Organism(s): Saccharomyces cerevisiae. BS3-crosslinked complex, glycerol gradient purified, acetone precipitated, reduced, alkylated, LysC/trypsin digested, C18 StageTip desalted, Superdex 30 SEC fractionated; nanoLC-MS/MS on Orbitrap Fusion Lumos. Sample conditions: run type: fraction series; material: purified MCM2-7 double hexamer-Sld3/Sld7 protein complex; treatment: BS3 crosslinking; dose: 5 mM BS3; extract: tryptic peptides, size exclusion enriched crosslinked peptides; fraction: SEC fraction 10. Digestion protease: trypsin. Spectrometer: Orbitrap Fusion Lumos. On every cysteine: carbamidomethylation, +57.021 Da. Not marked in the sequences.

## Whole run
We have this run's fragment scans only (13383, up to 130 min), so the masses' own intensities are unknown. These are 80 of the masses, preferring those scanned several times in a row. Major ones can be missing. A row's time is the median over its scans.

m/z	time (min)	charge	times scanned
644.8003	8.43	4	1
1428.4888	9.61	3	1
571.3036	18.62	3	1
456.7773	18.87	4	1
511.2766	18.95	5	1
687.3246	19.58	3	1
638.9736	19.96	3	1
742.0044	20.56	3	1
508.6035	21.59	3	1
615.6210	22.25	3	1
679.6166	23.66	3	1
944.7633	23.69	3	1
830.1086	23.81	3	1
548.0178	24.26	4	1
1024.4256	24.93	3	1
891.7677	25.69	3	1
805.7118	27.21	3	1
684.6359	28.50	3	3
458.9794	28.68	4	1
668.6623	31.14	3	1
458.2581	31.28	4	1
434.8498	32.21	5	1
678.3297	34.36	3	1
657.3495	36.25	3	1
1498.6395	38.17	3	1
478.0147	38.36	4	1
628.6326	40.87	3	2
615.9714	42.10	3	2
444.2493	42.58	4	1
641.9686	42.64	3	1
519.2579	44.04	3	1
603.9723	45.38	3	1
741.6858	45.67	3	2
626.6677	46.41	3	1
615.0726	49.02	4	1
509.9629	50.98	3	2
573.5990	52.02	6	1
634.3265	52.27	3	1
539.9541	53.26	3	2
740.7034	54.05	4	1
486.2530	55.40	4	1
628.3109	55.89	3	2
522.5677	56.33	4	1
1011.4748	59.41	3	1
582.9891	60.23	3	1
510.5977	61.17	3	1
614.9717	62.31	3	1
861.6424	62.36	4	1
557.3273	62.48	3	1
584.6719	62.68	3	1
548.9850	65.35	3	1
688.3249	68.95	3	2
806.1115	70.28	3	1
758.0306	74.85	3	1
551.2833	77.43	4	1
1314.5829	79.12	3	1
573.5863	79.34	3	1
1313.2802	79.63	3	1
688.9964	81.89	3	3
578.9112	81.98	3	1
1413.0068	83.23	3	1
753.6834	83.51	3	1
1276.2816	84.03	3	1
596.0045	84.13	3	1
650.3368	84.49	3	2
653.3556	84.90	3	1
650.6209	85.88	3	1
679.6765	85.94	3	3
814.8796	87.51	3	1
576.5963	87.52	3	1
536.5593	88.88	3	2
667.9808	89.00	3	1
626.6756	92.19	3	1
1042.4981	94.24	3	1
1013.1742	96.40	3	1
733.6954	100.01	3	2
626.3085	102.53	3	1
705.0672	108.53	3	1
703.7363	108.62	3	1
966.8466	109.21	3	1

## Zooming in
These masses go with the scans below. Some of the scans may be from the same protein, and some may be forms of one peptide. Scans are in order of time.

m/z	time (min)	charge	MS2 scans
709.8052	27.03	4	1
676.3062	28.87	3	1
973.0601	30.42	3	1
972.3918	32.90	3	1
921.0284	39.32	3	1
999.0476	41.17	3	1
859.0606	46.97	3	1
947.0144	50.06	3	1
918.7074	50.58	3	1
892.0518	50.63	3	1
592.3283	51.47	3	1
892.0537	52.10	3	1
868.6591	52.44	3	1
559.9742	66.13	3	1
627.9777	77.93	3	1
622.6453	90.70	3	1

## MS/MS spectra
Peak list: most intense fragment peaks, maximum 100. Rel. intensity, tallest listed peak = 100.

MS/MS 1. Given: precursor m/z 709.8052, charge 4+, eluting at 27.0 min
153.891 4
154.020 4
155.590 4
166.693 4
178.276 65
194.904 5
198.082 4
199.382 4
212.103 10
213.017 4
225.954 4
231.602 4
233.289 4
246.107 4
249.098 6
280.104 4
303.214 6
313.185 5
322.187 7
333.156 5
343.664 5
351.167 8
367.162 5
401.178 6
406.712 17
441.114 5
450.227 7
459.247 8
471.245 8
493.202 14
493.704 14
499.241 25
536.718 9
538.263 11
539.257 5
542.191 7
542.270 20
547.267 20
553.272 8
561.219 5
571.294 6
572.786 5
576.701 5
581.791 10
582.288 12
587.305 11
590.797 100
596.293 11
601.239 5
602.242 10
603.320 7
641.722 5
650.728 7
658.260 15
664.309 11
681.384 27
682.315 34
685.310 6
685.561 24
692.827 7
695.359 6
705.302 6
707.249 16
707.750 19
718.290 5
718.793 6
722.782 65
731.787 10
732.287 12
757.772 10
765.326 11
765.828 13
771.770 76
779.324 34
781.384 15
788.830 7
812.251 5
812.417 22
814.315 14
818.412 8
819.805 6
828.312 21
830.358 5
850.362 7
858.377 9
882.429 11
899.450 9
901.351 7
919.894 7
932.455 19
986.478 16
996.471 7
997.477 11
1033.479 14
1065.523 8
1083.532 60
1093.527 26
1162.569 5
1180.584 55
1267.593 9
Best hit: RREEDDS[Phospho]DSENELPPSSPQQHFR as its M+1 isotope, probability 98%
Source protein: DNA replication licensing factor MCM2 (MCM2, P29469)
Matched peaks:
322.187 → y2
459.247 → y3
587.305 → y4
812.417 → y6
406.712 → y6^2
899.450 → y7
450.227 → y7^2
986.478 → y8
1083.532 → y9
542.270 → y9^2
1180.584 → y10
590.797 → y10^2
571.294 → b4
343.664 → b5^2
401.178 → b6^2
542.191 → b8^2
707.249 → b11^2
771.770 → b12^2
828.312 → b13^2
882.429 → y7-17
1065.523 → y9-18
1162.569 → y10-18
581.791 → y10-18^2
582.288 → y10-17^2
493.202 → b8-98^2
536.718 → b9-98^2
576.701 → b9-18^2
601.239 → b10-98^2
658.260 → b11-98^2
722.782 → b12-98^2
779.324 → b13-98^2
819.805 → b13-17^2
919.894 → b16-98^2
705.302 → parent-17^4
493.704 → b8-98^2 iso1
707.750 → b11^2 iso1

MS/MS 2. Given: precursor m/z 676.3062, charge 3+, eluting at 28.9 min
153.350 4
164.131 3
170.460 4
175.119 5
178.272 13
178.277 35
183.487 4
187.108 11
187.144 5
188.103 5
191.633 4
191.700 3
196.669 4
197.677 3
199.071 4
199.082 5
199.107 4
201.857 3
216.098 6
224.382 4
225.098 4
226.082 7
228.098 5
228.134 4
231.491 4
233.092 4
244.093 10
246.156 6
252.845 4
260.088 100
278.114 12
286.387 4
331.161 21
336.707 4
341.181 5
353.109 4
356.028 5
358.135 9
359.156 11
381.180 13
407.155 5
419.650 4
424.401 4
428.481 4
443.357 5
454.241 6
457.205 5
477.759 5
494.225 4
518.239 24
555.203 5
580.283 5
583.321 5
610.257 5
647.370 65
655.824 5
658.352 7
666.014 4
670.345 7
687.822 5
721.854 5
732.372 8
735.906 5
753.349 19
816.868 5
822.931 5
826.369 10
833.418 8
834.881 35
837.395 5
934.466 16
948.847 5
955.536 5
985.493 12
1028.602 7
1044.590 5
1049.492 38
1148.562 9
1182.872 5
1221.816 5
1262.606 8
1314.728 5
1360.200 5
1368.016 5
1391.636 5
Best hit: SGDVYNENVDTTTLHM[Oxidation]SK, probability 99%
Source protein: DNA damage checkpoint protein LCD1 (LCD1, Q04377)
Matched peaks:
381.180 → y3
518.239 → y4
732.372 → y6
833.418 → y7
934.466 → y8
1049.492 → y9
1148.562 → y10
1262.606 → y11
1391.636 → y12
753.349 → y13^2
834.881 → y14^2
260.088 → b3
359.156 → b4
454.241 → y4-64
985.493 → y9-64
826.369 → y14-17^2
331.161 → a4
358.135 → internal NEN
407.155 → internal YNE
457.205 → internal NENV

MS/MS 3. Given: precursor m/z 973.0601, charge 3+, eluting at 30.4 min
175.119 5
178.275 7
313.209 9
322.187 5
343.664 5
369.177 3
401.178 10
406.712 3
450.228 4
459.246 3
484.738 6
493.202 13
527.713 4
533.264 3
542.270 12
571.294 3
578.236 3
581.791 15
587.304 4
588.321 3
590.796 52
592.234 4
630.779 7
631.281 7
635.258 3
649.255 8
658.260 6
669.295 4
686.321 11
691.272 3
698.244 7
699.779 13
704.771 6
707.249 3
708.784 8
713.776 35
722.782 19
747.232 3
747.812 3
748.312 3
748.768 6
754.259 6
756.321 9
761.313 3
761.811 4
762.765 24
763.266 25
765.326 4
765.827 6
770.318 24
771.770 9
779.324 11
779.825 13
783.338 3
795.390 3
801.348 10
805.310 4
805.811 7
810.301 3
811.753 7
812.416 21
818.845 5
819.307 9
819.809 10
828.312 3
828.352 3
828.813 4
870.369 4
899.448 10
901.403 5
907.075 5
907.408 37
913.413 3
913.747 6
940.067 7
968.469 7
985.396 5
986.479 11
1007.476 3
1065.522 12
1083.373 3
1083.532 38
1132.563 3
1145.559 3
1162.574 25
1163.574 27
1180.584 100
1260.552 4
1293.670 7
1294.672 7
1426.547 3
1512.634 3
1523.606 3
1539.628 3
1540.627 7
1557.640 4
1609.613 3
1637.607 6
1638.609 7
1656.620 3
Best hit: RREEDDS[Phospho]DSENELPPS[Phospho]SPQQHFR as its M+2 isotope, probability 70% / RREEDDS[Phospho]DS[Phospho]ENELPPSSPQQHFR as its M+2 isotope, probability 25%
Too few site-determining ions to place the modification firmly.
Source protein: DNA replication licensing factor MCM2 (MCM2, P29469)
Matched peaks (top candidate):
175.119 → y1
322.187 → y2
459.246 → y3
587.304 → y4
812.416 → y6
406.712 → y6^2
899.448 → y7
450.228 → y7^2
1260.552 → y10
630.779 → y10^2
313.209 → b2
571.294 → b4
686.321 → b5
343.664 → b5^2
801.348 → b6
401.178 → b6^2
1083.373 → b8
707.249 → b11^2
771.770 → b12^2
828.312 → b13^2
795.390 → y6-17
968.469 → y8-98
484.738 → y8-98^2
1065.522 → y9-98
533.264 → y9-98^2
1162.574 → y10-98
581.791 → y10-98^2
669.295 → b5-17
783.338 → b6-18
870.369 → b7-98
985.396 → b8-98
493.202 → b8-98^2
658.260 → b11-98^2
698.244 → b11-18^2
722.782 → b12-98^2
762.765 → b12-18^2
1557.640 → b13-98
1637.607 → b13-18
779.324 → b13-98^2
819.307 → b13-18^2
631.281 → y10^2 iso1
763.266 → b12-18^2 iso1
779.825 → b13-98^2 iso1
819.809 → b13-18^2 iso1
828.813 → b13^2 iso1
1163.574 → y10-98 iso1
1638.609 → b13-18 iso1

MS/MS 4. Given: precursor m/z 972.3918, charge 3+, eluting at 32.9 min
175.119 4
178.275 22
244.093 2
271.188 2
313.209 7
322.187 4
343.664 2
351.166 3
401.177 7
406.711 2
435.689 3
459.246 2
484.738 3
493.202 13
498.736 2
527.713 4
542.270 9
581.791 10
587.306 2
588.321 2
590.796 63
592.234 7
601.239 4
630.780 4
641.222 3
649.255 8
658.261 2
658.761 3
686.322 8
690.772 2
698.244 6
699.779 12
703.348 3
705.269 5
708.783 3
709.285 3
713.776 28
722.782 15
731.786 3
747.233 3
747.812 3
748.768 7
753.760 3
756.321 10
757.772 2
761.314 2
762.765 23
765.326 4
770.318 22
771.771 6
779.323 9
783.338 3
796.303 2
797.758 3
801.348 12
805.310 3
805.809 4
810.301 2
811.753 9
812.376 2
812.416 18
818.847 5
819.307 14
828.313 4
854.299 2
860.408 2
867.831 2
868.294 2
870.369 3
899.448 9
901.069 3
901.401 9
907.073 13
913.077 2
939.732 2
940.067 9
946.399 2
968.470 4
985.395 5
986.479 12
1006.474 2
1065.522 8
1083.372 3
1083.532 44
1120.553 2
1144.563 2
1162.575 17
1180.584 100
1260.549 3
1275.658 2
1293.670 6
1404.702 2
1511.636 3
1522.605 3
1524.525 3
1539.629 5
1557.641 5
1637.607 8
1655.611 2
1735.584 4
Best hit: RREEDDS[Phospho]DS[Phospho]ENELPPSSPQQHFR, probability 99%
Source protein: DNA replication licensing factor MCM2 (MCM2, P29469)
Matched peaks:
175.119 → y1
322.187 → y2
459.246 → y3
587.306 → y4
812.416 → y6
406.711 → y6^2
899.448 → y7
986.479 → y8
1083.532 → y9
542.270 → y9^2
1180.584 → y10
590.796 → y10^2
1293.670 → y11
313.209 → b2
686.322 → b5
343.664 → b5^2
801.348 → b6
401.177 → b6^2
1083.372 → b8
747.233 → b11^2
811.753 → b12^2
1735.584 → b13
868.294 → b13^2
968.470 → y8-18
484.738 → y8-18^2
1065.522 → y9-18
1162.575 → y10-18
581.791 → y10-18^2
1275.658 → y11-18
1404.702 → y12-18
703.348 → y12-17^2
783.338 → b6-18
870.369 → b7-98
435.689 → b7-98^2
985.395 → b8-98
493.202 → b8-98^2
641.222 → b10-98^2
698.244 → b11-98^2
1524.525 → b12-98
762.765 → b12-98^2
1637.607 → b13-98
819.307 → b13-98^2
867.831 → b14-98^2
939.732 → parent-98^3
244.093 → internal EN

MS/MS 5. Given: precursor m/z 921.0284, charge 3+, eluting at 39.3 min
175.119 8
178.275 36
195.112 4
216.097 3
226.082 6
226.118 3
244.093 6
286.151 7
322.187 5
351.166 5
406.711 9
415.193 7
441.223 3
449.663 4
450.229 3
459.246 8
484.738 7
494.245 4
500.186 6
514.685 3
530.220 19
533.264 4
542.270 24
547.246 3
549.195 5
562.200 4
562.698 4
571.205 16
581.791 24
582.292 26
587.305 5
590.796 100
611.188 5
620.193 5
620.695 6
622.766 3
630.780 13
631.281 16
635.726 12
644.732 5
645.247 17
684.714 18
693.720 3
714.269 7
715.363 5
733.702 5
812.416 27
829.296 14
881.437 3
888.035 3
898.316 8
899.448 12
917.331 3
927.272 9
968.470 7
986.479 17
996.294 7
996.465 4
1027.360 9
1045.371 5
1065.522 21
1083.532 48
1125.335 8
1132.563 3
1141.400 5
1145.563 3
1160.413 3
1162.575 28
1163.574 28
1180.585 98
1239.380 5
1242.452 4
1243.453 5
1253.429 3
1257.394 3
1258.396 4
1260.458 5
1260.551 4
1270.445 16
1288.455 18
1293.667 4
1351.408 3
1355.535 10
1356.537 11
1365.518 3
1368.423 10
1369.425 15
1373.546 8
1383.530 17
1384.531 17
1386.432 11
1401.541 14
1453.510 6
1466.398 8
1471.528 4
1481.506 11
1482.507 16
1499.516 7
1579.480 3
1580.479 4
Best hit: REEDDS[Phospho]DS[Phospho]ENELPPSSPQQHFR as its M+2 isotope, probability 95%
Source protein: DNA replication licensing factor MCM2 (MCM2, P29469)
Matched peaks:
175.119 → y1
322.187 → y2
459.246 → y3
587.305 → y4
715.363 → y5
812.416 → y6
406.711 → y6^2
899.448 → y7
450.229 → y7^2
986.479 → y8
1083.532 → y9
542.270 → y9^2
1180.585 → y10
590.796 → y10^2
1293.667 → y11
286.151 → b2
415.193 → b3
530.220 → b4
645.247 → b5
927.272 → b7
1466.398 → b11
733.702 → b11^2
1579.480 → b12
881.437 → y7-18
441.223 → y7-18^2
968.470 → y8-18
484.738 → y8-18^2
1065.522 → y9-18
533.264 → y9-18^2
1162.575 → y10-18
581.791 → y10-18^2
714.269 → b6-98
829.296 → b7-98
996.294 → b8-98
1125.335 → b9-98
1239.380 → b10-98
620.193 → b10-98^2
1368.423 → b11-98
684.714 → b11-98^2
1481.506 → b12-98
195.112 → internal PP
216.097 → internal EN-28
226.082 → internal EN-18
226.118 → internal PQ
244.093 → internal EN
582.292 → y10-18^2 iso1
620.695 → b10-98^2 iso1
1163.574 → y10-18 iso1
1369.425 → b11-98 iso1
1482.507 → b12-98 iso1
1580.479 → b12 iso1

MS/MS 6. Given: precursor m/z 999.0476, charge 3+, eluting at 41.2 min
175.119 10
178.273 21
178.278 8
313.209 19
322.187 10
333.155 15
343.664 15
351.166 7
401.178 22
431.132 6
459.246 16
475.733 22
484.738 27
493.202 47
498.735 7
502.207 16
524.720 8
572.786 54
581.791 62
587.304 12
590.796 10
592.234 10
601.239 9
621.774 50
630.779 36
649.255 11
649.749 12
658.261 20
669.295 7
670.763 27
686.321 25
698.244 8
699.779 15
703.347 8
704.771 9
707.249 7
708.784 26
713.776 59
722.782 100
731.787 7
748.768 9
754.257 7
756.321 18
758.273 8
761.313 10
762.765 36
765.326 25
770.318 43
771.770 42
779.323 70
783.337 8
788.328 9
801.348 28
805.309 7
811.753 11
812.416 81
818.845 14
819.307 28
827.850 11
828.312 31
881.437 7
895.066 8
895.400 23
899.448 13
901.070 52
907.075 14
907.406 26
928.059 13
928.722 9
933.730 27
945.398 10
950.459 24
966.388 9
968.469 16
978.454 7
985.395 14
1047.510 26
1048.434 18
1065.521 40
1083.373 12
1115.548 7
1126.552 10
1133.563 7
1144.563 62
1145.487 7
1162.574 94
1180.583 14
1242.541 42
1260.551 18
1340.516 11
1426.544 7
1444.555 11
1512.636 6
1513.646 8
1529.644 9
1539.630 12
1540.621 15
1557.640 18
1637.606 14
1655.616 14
Compared with scan 4, the neutral mass is about 79.97 Da heavier. The peaks in common include scan 4's b6, b6^2, b8, y1, y2, y3, y4 and y6.
Best hit: RREEDDS[Phospho]DSENELPPS[Phospho]S[Phospho]PQQHFR, probability 90% / RREEDDSDS[Phospho]ENELPPS[Phospho]S[Phospho]PQQHFR, probability 5%
Too few site-determining ions to place the modification firmly.
Source protein: DNA replication licensing factor MCM2 (MCM2, P29469)
Matched peaks (top candidate):
175.119 → y1
322.187 → y2
459.246 → y3
587.304 → y4
812.416 → y6
1340.516 → y10
670.763 → y10^2
313.209 → b2
686.321 → b5
343.664 → b5^2
801.348 → b6
401.178 → b6^2
1083.373 → b8
707.249 → b11^2
771.770 → b12^2
1655.616 → b13
828.312 → b13^2
881.437 → y7-98
1048.434 → y8-98
524.720 → y8-98^2
1145.487 → y9-98
1242.541 → y10-98
621.774 → y10-98^2
669.295 → b5-17
783.337 → b6-18
985.395 → b8-98
493.202 → b8-98^2
601.239 → b10-98^2
658.261 → b11-98^2
698.244 → b11-18^2
1444.555 → b12-98
722.782 → b12-98^2
762.765 → b12-18^2
1557.640 → b13-98
1637.606 → b13-18
779.323 → b13-98^2
819.307 → b13-18^2
827.850 → b14-98^2
966.388 → parent-98^3

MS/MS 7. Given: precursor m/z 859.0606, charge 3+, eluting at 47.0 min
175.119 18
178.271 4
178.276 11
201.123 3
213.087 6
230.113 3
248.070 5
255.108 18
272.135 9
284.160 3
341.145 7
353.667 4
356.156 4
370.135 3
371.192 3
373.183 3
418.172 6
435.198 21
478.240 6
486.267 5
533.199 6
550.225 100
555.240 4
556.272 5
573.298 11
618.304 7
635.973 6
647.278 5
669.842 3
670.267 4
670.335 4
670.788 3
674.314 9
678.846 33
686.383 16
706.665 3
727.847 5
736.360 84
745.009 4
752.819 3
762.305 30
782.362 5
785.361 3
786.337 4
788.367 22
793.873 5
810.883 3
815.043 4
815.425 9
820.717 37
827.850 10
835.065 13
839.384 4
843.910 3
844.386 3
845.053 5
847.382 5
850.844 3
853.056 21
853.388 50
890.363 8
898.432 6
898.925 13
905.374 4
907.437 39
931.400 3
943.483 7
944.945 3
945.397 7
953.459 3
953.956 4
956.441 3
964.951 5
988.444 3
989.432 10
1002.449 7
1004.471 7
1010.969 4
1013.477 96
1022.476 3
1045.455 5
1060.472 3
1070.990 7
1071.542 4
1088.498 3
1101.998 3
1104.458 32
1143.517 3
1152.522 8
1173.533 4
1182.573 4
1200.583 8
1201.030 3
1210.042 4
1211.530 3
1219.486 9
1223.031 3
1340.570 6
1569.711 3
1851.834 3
Best hit: DRYDPDQVDDREQQELSLS[Dehydrated]ER, probability 45% / DRYDPDQVDDREQQELSLSE[Dehydrated]R, probability 45%
Too few site-determining ions to place the modification firmly.
Source protein: DNA replication licensing factor MCM2 (MCM2, P29469)
Matched peaks (top candidate):
175.119 → y1
373.183 → y3
486.267 → y4
573.298 → y5
686.383 → y6
815.425 → y7
943.483 → y8
1071.542 → y9
1200.583 → y10
678.846 → y11^2
736.360 → y12^2
793.873 → y13^2
907.437 → y15^2
964.951 → y16^2
1013.477 → y17^2
1070.990 → y18^2
1152.522 → y19^2
820.717 → y20^3
272.135 → b2
435.198 → b3
550.225 → b4
647.278 → b5
762.305 → b6
890.363 → b7
989.432 → b8
1104.458 → b9
1219.486 → b10
752.819 → b12^2
945.397 → b15^2
1045.455 → b17^2
1101.998 → b18^2
1201.030 → b20^2
356.156 → y3-17
556.272 → y5-17
1182.573 → y10-18
669.842 → y11-18^2
670.335 → y11-17^2
727.847 → y12-17^2
1569.711 → y13-17
785.361 → y13-17^2
898.432 → y15-18^2
898.925 → y15-17^2
956.441 → y16-17^2
1004.471 → y17-18^2
1143.517 → y19-18^2
255.108 → b2-17
418.172 → b3-17
533.199 → b4-17
853.056 → parent-18^3
853.388 → parent-17^3
201.123 → internal LS
213.087 → internal DP
341.145 → internal PDQ
371.192 → internal QEL
555.240 → internal PDQVD
670.267 → internal PDQVDD

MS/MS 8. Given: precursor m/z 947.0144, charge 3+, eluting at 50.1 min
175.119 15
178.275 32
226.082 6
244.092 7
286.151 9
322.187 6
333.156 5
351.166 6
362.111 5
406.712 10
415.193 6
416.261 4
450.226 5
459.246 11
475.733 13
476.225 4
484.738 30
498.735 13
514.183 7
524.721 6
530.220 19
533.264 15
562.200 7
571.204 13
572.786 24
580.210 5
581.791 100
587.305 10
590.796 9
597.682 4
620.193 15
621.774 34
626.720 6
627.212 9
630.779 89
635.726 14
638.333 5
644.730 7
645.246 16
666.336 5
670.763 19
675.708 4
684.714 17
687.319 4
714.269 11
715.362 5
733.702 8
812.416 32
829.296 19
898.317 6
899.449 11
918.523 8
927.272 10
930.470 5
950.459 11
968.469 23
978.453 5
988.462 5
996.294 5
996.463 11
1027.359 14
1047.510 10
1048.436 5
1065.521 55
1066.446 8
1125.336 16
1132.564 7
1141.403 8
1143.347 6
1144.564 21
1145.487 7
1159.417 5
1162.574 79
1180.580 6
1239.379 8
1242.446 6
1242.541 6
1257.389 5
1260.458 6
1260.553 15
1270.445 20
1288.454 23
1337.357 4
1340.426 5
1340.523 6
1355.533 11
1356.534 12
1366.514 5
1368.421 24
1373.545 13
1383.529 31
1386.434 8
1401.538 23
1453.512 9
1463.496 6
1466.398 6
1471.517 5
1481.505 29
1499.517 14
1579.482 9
Relative to scan 4, the neutral mass is about 76.13 Da lighter. The peaks in common include that scan's y1, y2, y3, y4, y6, y6^2 and y7.
Best hit: REEDDS[Phospho]DS[Phospho]ENELPPS[Phospho]SPQQHFR, probability 90% / REEDDS[Phospho]DS[Phospho]ENELPPSS[Phospho]PQQHFR, probability 5%
Too few site-determining ions to place the modification firmly.
Source protein: DNA replication licensing factor MCM2 (MCM2, P29469)
Matched peaks (top candidate):
175.119 → y1
322.187 → y2
459.246 → y3
587.305 → y4
715.362 → y5
812.416 → y6
406.712 → y6^2
899.449 → y7
450.226 → y7^2
1066.446 → y8
1260.553 → y10
630.779 → y10^2
687.319 → y11^2
286.151 → b2
415.193 → b3
530.220 → b4
645.246 → b5
927.272 → b7
1337.357 → b10
1466.398 → b11
733.702 → b11^2
1579.482 → b12
968.469 → y8-98
1048.436 → y8-18
484.738 → y8-98^2
524.721 → y8-18^2
1065.521 → y9-98
1145.487 → y9-18
533.264 → y9-98^2
1162.574 → y10-98
1242.541 → y10-18
581.791 → y10-98^2
621.774 → y10-18^2
638.333 → y11-98^2
714.269 → b6-98
829.296 → b7-98
996.294 → b8-98
1125.336 → b9-98
1239.379 → b10-98
620.193 → b10-98^2
1368.421 → b11-98
684.714 → b11-98^2
1481.505 → b12-98
226.082 → internal EN-18
244.092 → internal EN
362.111 → internal PPS[Phospho]

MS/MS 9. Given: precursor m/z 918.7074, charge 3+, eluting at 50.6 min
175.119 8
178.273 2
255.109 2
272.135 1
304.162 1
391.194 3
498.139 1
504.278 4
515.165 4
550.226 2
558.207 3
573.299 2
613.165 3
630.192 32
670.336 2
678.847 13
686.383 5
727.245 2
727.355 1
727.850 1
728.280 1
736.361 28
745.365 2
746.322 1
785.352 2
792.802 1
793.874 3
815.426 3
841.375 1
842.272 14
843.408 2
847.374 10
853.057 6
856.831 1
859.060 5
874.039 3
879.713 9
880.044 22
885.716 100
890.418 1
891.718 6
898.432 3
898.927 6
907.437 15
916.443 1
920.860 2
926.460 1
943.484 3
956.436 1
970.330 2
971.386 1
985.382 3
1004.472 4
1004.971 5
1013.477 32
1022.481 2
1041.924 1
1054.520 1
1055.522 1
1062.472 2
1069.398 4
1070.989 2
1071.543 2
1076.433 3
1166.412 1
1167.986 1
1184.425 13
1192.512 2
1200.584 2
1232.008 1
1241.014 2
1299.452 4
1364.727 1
Best hit: DRY[Phospho]DPDQVDDREQQELS[Phospho]LSER as its M+1 isotope, probability 99%
Source protein: DNA replication licensing factor MCM2 (MCM2, P29469)
Matched peaks:
175.119 → y1
304.162 → y2
391.194 → y3
504.278 → y4
785.352 → y12^2
1062.472 → y17^2
272.135 → b2
515.165 → b3
630.192 → b4
727.245 → b5
842.272 → b6
970.330 → b7
1069.398 → b8
1184.425 → b9
1299.452 → b10
728.280 → b11^2
792.802 → b12^2
856.831 → b13^2
920.860 → b14^2
985.382 → b15^2
1041.924 → b16^2
573.299 → y5-98
686.383 → y6-98
815.426 → y7-98
943.484 → y8-98
1071.543 → y9-98
1200.584 → y10-98
678.847 → y11-98^2
736.361 → y12-98^2
793.874 → y13-98^2
843.408 → y14-98^2
907.437 → y15-98^2
1013.477 → y17-98^2
1070.989 → y18-98^2
1192.512 → y19-98^2
255.109 → b2-17
498.139 → b3-17
613.165 → b4-17
1166.412 → b9-18
1076.433 → b17-98^2
1241.014 → b20-98^2
885.716 → parent-98^3

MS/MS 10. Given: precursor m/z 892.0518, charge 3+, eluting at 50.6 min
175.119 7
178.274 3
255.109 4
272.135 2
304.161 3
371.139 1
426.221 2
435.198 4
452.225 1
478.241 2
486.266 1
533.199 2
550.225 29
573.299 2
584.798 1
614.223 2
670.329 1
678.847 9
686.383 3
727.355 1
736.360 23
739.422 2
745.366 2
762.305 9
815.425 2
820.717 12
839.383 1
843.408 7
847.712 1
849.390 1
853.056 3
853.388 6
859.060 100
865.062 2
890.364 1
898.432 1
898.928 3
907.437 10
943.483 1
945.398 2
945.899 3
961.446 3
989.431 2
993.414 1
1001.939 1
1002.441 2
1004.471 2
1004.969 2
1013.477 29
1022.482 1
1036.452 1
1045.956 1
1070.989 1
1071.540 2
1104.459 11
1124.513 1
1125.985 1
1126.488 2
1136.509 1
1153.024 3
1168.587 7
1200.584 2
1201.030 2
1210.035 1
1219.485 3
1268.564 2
Best hit: DRYDPDQVDDREQQELSLS[Phospho]ER as its M+1 isotope, probability 55% / DRYDPDQVDDREQQELS[Phospho]LSER as its M+1 isotope, probability 40%
Too few site-determining ions to place the modification firmly.
Source protein: DNA replication licensing factor MCM2 (MCM2, P29469)
Matched peaks (top candidate):
175.119 → y1
304.161 → y2
272.135 → b2
435.198 → b3
550.225 → b4
762.305 → b6
890.364 → b7
989.431 → b8
1104.459 → b9
1219.485 → b10
945.398 → b15^2
1001.939 → b16^2
486.266 → y4-98
573.299 → y5-98
686.383 → y6-98
815.425 → y7-98
943.483 → y8-98
1071.540 → y9-98
1200.584 → y10-98
678.847 → y11-98^2
736.360 → y12-98^2
843.408 → y14-98^2
907.437 → y15-98^2
1013.477 → y17-98^2
1070.989 → y18-98^2
255.109 → b2-17
533.199 → b4-17
1036.452 → b17-18^2
1136.509 → b19-98^2
1201.030 → b20-98^2
859.060 → parent-98^3
945.899 → b15^2 iso1
1002.441 → b16^2 iso1

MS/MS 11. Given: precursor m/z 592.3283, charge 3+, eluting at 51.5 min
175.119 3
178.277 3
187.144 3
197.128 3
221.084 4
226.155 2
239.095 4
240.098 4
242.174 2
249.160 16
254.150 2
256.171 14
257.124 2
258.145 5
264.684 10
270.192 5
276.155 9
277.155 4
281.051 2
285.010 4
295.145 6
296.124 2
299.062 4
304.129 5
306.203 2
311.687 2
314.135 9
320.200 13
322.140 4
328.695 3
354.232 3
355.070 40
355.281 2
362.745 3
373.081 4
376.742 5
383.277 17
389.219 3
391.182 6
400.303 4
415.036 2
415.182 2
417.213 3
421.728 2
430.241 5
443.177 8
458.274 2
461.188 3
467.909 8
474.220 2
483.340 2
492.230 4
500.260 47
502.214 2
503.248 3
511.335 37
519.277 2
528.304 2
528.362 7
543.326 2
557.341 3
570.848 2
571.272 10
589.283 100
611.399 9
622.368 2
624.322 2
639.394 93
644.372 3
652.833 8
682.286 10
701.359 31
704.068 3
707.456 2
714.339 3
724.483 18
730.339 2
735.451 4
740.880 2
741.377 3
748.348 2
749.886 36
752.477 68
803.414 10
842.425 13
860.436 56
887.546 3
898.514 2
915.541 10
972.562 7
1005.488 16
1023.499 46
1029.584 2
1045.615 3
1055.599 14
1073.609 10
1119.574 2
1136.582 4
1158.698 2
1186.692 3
Best hit: RLLQQLYGTLPTDEK, probability 99%
Source protein: Origin recognition complex subunit 4 (ORC4, P54791)
Matched peaks:
276.155 → y2
391.182 → y3
492.230 → y4
589.283 → y5
295.145 → y5^2
803.414 → y7
860.436 → y8
1023.499 → y9
1136.582 → y10
270.192 → b2
383.277 → b3
511.335 → b4
256.171 → b4^2
639.394 → b5
320.200 → b5^2
752.477 → b6
376.742 → b6^2
915.541 → b7
458.274 → b7^2
972.562 → b8
1073.609 → b9
1186.692 → b10
258.145 → y2-18
474.220 → y4-18
571.272 → y5-18
842.425 → y8-18
1005.488 → y9-18
503.248 → y9-18^2
622.368 → b5-17
311.687 → b5-17^2
735.451 → b6-17
898.514 → b7-17
1055.599 → b9-18
528.304 → b9-18^2
355.281 → a3
483.340 → a4
611.399 → a5
724.483 → a6
887.546 → a7
1045.615 → a9
1158.698 → a10
249.160 → internal LY-28
257.124 → internal QQ
277.155 → internal LY
296.124 → internal PTD-18
304.129 → internal YGT-18
314.135 → internal PTD
322.140 → internal YGT
443.177 → internal PTDE

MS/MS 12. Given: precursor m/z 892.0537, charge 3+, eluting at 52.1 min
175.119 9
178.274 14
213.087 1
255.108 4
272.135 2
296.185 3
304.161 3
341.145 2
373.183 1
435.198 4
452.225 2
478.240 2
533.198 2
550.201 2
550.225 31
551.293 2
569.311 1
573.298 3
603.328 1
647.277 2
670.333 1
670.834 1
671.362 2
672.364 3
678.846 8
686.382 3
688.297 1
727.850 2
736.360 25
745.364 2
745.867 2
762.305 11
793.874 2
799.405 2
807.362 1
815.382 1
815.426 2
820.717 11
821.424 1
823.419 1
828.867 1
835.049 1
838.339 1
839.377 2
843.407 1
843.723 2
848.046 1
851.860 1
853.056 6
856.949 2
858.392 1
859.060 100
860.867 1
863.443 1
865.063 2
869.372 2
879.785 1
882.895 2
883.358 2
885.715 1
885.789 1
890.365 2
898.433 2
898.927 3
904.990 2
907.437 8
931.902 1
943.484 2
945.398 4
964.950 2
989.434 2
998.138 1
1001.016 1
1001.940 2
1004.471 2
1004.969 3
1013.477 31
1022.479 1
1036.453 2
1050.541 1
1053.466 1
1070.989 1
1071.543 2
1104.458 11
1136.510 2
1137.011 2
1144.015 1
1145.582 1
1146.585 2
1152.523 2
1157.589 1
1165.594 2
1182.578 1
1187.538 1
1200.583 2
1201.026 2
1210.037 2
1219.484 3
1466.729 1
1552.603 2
Best hit: DRYDPDQVDDREQQELSLS[Phospho]ER as its M+1 isotope, probability 55% / DRYDPDQVDDREQQELS[Phospho]LSER as its M+1 isotope, probability 40%
Too few site-determining ions to place the modification firmly.
Source protein: DNA replication licensing factor MCM2 (MCM2, P29469)
Matched peaks (top candidate):
175.119 → y1
304.161 → y2
272.135 → b2
435.198 → b3
550.225 → b4
647.277 → b5
762.305 → b6
890.365 → b7
989.434 → b8
1104.458 → b9
1219.484 → b10
688.297 → b11^2
945.398 → b15^2
1001.940 → b16^2
373.183 → y3-98
573.298 → y5-98
686.382 → y6-98
815.426 → y7-98
943.484 → y8-98
1071.543 → y9-98
1200.583 → y10-98
678.846 → y11-98^2
736.360 → y12-98^2
793.874 → y13-98^2
843.407 → y14-98^2
907.437 → y15-98^2
964.950 → y16-98^2
1013.477 → y17-98^2
1053.466 → y17-18^2
1070.989 → y18-98^2
1152.523 → y19-98^2
255.108 → b2-17
533.198 → b4-17
1036.453 → b17-18^2
1136.510 → b19-98^2
1201.026 → b20-98^2
859.060 → parent-98^3
885.715 → parent-18^3
213.087 → internal DP
341.145 → internal PDQ
1137.011 → b19-98^2 iso1

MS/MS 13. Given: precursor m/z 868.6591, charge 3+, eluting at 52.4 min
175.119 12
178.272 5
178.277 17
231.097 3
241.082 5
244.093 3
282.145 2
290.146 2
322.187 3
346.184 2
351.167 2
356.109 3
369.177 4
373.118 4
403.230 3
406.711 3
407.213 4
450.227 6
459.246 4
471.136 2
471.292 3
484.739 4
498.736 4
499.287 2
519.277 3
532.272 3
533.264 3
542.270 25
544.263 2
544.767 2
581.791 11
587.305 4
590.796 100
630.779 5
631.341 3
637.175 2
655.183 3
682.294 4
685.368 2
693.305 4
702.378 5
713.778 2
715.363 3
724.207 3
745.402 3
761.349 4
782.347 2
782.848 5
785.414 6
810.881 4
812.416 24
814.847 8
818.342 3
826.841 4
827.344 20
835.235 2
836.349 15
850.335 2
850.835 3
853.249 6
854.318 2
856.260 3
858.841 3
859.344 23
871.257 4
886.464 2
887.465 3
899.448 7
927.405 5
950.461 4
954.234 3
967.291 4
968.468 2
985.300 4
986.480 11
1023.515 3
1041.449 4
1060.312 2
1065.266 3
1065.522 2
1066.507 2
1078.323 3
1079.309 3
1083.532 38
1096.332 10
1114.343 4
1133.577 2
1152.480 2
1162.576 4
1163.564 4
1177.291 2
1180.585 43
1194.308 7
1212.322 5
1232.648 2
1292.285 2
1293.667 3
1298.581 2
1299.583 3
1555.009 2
Best hit: EEDDS[Phospho]DS[Phospho]ENELPPSSPQQHFR as its M+1 isotope, probability 99%
Source protein: DNA replication licensing factor MCM2 (MCM2, P29469)
Matched peaks:
175.119 → y1
322.187 → y2
459.246 → y3
587.305 → y4
715.363 → y5
812.416 → y6
406.711 → y6^2
899.448 → y7
450.227 → y7^2
986.480 → y8
1083.532 → y9
542.270 → y9^2
1180.585 → y10
590.796 → y10^2
1293.667 → y11
968.468 → y8-18
484.739 → y8-18^2
1065.522 → y9-18
1066.507 → y9-17
533.264 → y9-18^2
1162.576 → y10-18
1163.564 → y10-17
581.791 → y10-18^2
241.082 → b2-18
356.109 → b3-18
471.136 → b4-18
1212.322 → b10-98
1292.285 → b10-18
231.097 → a2
244.093 → internal EN
282.145 → internal PPS
369.177 → internal PPSS
407.213 → y6^2 iso1

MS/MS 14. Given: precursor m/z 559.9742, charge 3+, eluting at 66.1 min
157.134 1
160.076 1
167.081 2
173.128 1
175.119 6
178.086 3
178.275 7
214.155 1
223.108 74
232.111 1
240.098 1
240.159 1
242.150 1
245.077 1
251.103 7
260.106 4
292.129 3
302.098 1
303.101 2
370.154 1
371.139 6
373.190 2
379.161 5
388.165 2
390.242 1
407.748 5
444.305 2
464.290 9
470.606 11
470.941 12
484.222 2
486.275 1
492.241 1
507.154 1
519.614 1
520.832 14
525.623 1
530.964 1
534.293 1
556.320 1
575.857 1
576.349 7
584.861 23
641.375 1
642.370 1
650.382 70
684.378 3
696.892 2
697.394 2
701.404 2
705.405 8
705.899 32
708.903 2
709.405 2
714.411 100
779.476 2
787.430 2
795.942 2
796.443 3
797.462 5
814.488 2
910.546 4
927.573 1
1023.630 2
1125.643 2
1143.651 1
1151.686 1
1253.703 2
Best hit: SYQMQIILQELRR, probability 99%
Source protein: Origin recognition complex subunit 4 (ORC4, P54791)
Matched peaks:
175.119 → y1
444.305 → y3
701.404 → y5
814.488 → y6
407.748 → y6^2
927.573 → y7
464.290 → y7^2
520.832 → y8^2
584.861 → y9^2
650.382 → y10^2
714.411 → y11^2
795.942 → y12^2
530.964 → y12^3
251.103 → b2
379.161 → b3
556.320 → y4-17
684.378 → y5-17
797.462 → y6-17
910.546 → y7-17
1023.630 → y8-17
1151.686 → y9-17
575.857 → y9-18^2
576.349 → y9-17^2
641.375 → y10-18^2
705.405 → y11-18^2
705.899 → y11-17^2
787.430 → y12-17^2
223.108 → a2
214.155 → internal QI-28
232.111 → internal QM-28
242.150 → internal QI
260.106 → internal QM
292.129 → internal YQ
373.190 → internal MQI
388.165 → internal QMQ
486.275 → internal MQII
796.443 → y12^2 iso1

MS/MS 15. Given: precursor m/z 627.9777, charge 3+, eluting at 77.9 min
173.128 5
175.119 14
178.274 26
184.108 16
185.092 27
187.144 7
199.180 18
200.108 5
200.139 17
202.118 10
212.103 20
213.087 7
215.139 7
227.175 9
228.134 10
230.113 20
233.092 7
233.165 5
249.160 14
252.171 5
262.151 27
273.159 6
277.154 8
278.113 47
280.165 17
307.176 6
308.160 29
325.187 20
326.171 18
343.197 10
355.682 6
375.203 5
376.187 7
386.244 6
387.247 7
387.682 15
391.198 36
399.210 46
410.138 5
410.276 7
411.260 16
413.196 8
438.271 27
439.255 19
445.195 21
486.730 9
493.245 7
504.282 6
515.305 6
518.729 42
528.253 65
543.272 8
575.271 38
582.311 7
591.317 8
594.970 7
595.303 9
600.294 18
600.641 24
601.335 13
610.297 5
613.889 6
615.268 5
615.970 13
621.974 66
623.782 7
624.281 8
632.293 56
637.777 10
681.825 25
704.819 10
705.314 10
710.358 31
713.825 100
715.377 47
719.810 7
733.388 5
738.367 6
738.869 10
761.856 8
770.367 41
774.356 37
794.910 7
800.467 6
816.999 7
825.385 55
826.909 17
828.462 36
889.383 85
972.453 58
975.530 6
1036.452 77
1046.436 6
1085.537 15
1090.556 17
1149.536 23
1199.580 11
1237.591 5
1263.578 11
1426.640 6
Best hit: QTLLYNLFDM[Oxidation]VEHSR, probability 99%
Source protein: Origin recognition complex subunit 4 (ORC4, P54791)
Matched peaks:
175.119 → y1
262.151 → y2
399.210 → y3
200.108 → y3^2
528.253 → y4
774.356 → y6
387.682 → y6^2
889.383 → y7
445.195 → y7^2
1036.452 → y8
518.729 → y8^2
1149.536 → y9
575.271 → y9^2
1263.578 → y10
632.293 → y10^2
1426.640 → y11
713.825 → y11^2
770.367 → y12^2
826.909 → y13^2
230.113 → b2
343.197 → b3
733.388 → b6
610.297 → y5-17
710.358 → y6-64
355.682 → y6-64^2
825.385 → y7-64
413.196 → y7-64^2
972.453 → y8-64
486.730 → y8-64^2
1085.537 → y9-64
543.272 → y9-64^2
1199.580 → y10-64
600.294 → y10-64^2
623.782 → y10-17^2
681.825 → y11-64^2
704.819 → y11-18^2
705.314 → y11-17^2
738.367 → y12-64^2
761.856 → y12-17^2
794.910 → y13-64^2
212.103 → b2-18
213.087 → b2-17
325.187 → b3-18
326.171 → b3-17
438.271 → b4-18
439.255 → b4-17
601.335 → b5-18
715.377 → b6-18
828.462 → b7-18
975.530 → b8-18
1090.556 → b9-18
1237.591 → b10-18
202.118 → a2
621.974 → parent-18^3
187.144 → internal TL-28
199.180 → internal LL-28
200.139 → internal NL-28
215.139 → internal TL
227.175 → internal LL
228.134 → internal NL
249.160 → internal LY-28
277.154 → internal LY
278.113 → internal YN
375.203 → internal NLF
376.187 → internal LFD
391.198 → internal LYN
410.138 → internal FDM[Oxidation]
504.282 → internal LLYN
624.281 → y10-17^2 iso1
738.869 → y12-64^2 iso1

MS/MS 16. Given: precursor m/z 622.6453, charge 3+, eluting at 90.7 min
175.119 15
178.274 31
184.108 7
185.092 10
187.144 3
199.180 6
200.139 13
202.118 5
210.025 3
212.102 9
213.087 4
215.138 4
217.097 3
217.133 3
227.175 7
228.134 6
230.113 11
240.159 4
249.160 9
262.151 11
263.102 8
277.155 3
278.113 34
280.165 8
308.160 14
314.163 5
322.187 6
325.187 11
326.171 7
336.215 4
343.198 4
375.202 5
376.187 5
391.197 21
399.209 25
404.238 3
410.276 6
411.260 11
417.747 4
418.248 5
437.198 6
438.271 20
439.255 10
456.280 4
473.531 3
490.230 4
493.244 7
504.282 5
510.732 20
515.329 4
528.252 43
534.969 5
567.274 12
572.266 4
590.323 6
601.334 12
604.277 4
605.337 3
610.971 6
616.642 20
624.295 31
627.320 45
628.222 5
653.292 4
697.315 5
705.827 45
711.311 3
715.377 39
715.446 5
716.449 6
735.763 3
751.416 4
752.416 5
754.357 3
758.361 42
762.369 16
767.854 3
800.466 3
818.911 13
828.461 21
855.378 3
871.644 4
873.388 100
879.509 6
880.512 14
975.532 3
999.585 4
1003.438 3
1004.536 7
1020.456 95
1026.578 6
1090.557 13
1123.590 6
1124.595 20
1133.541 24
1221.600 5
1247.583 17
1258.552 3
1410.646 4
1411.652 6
Relative to scan 15, the neutral mass is about 16.00 Da lighter. Shared peaks include that scan's b2, b3, y1, y2, y3 and y4. Moved by the same mass, divided by the ion's charge: that scan's y6 to 758.361, y7 to 873.388, y7^2 to 437.198, y8 to 1020.456, y8^2 to 510.732.
Best hit: QTLLYNLFDMVEHSR, probability 99%
Source protein: Origin recognition complex subunit 4 (ORC4, P54791)
Matched peaks:
175.119 → y1
262.151 → y2
399.209 → y3
528.252 → y4
627.320 → y5
314.163 → y5^2
758.361 → y6
873.388 → y7
437.198 → y7^2
1020.456 → y8
510.732 → y8^2
1133.541 → y9
567.274 → y9^2
1247.583 → y10
624.295 → y10^2
1410.646 → y11
705.827 → y11^2
762.369 → y12^2
818.911 → y13^2
230.113 → b2
343.198 → b3
456.280 → b4
855.378 → y7-18
1003.438 → y8-17
697.315 → y11-17^2
212.102 → b2-18
213.087 → b2-17
325.187 → b3-18
326.171 → b3-17
438.271 → b4-18
439.255 → b4-17
601.334 → b5-18
715.377 → b6-18
828.461 → b7-18
975.532 → b8-18
1090.557 → b9-18
1221.600 → b10-18
202.118 → a2
616.642 → parent-18^3
187.144 → internal TL-28
199.180 → internal LL-28
200.139 → internal NL-28
215.138 → internal TL
227.175 → internal LL
228.134 → internal NL
249.160 → internal LY-28
263.102 → internal FD
277.155 → internal LY
278.113 → internal YN
375.202 → internal NLF
376.187 → internal LFD
391.197 → internal LYN
490.230 → internal NLFD
504.282 → internal LLYN
1411.652 → y11 iso1

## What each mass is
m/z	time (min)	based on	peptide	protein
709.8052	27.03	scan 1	RREEDDS[Phospho]DSENELPPSSPQQHFR as its M+1 isotope	MCM2
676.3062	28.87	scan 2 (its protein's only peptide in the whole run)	SGDVYNENVDTTTLHM[Oxidation]SK	LCD1 (rests on one peptide)
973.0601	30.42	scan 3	RREEDDS[Phospho]DSENELPPS[Phospho]SPQQHFR as its M+2 isotope (site uncertain)	MCM2
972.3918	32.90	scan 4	RREEDDS[Phospho]DS[Phospho]ENELPPSSPQQHFR	MCM2
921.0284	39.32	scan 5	REEDDS[Phospho]DS[Phospho]ENELPPSSPQQHFR as its M+2 isotope	MCM2
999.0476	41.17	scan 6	RREEDDS[Phospho]DSENELPPS[Phospho]S[Phospho]PQQHFR (site uncertain)	MCM2
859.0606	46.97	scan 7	DRYDPDQVDDREQQELSLS[Dehydrated]ER (site uncertain)	MCM2
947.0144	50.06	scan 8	REEDDS[Phospho]DS[Phospho]ENELPPS[Phospho]SPQQHFR (site uncertain)	MCM2
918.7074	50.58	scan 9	DRY[Phospho]DPDQVDDREQQELS[Phospho]LSER as its M+1 isotope	MCM2
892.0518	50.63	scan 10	DRYDPDQVDDREQQELSLS[Phospho]ER as its M+1 isotope (site uncertain)	MCM2
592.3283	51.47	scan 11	RLLQQLYGTLPTDEK	ORC4
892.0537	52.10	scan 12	DRYDPDQVDDREQQELSLS[Phospho]ER as its M+1 isotope (site uncertain)	MCM2
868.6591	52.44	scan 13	EEDDS[Phospho]DS[Phospho]ENELPPSSPQQHFR as its M+1 isotope	MCM2
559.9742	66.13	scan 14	SYQMQIILQELRR	ORC4
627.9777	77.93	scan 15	QTLLYNLFDM[Oxidation]VEHSR	ORC4
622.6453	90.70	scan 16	QTLLYNLFDMVEHSR	ORC4

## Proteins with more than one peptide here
- Scans 1, 3, 4, 5, 6, 7, 8, 9, 10, 12 and 13: 4 peptides of DNA replication licensing factor MCM2 (MCM2, P29469). These scans cover residues 8-30 and 89-109 of its 868 residues.
- Scans 11, 14, 15 and 16: 3 peptides of Origin recognition complex subunit 4 (ORC4, P54791). These scans cover residues 55-69, 228-242 and 503-515 of its 529 residues.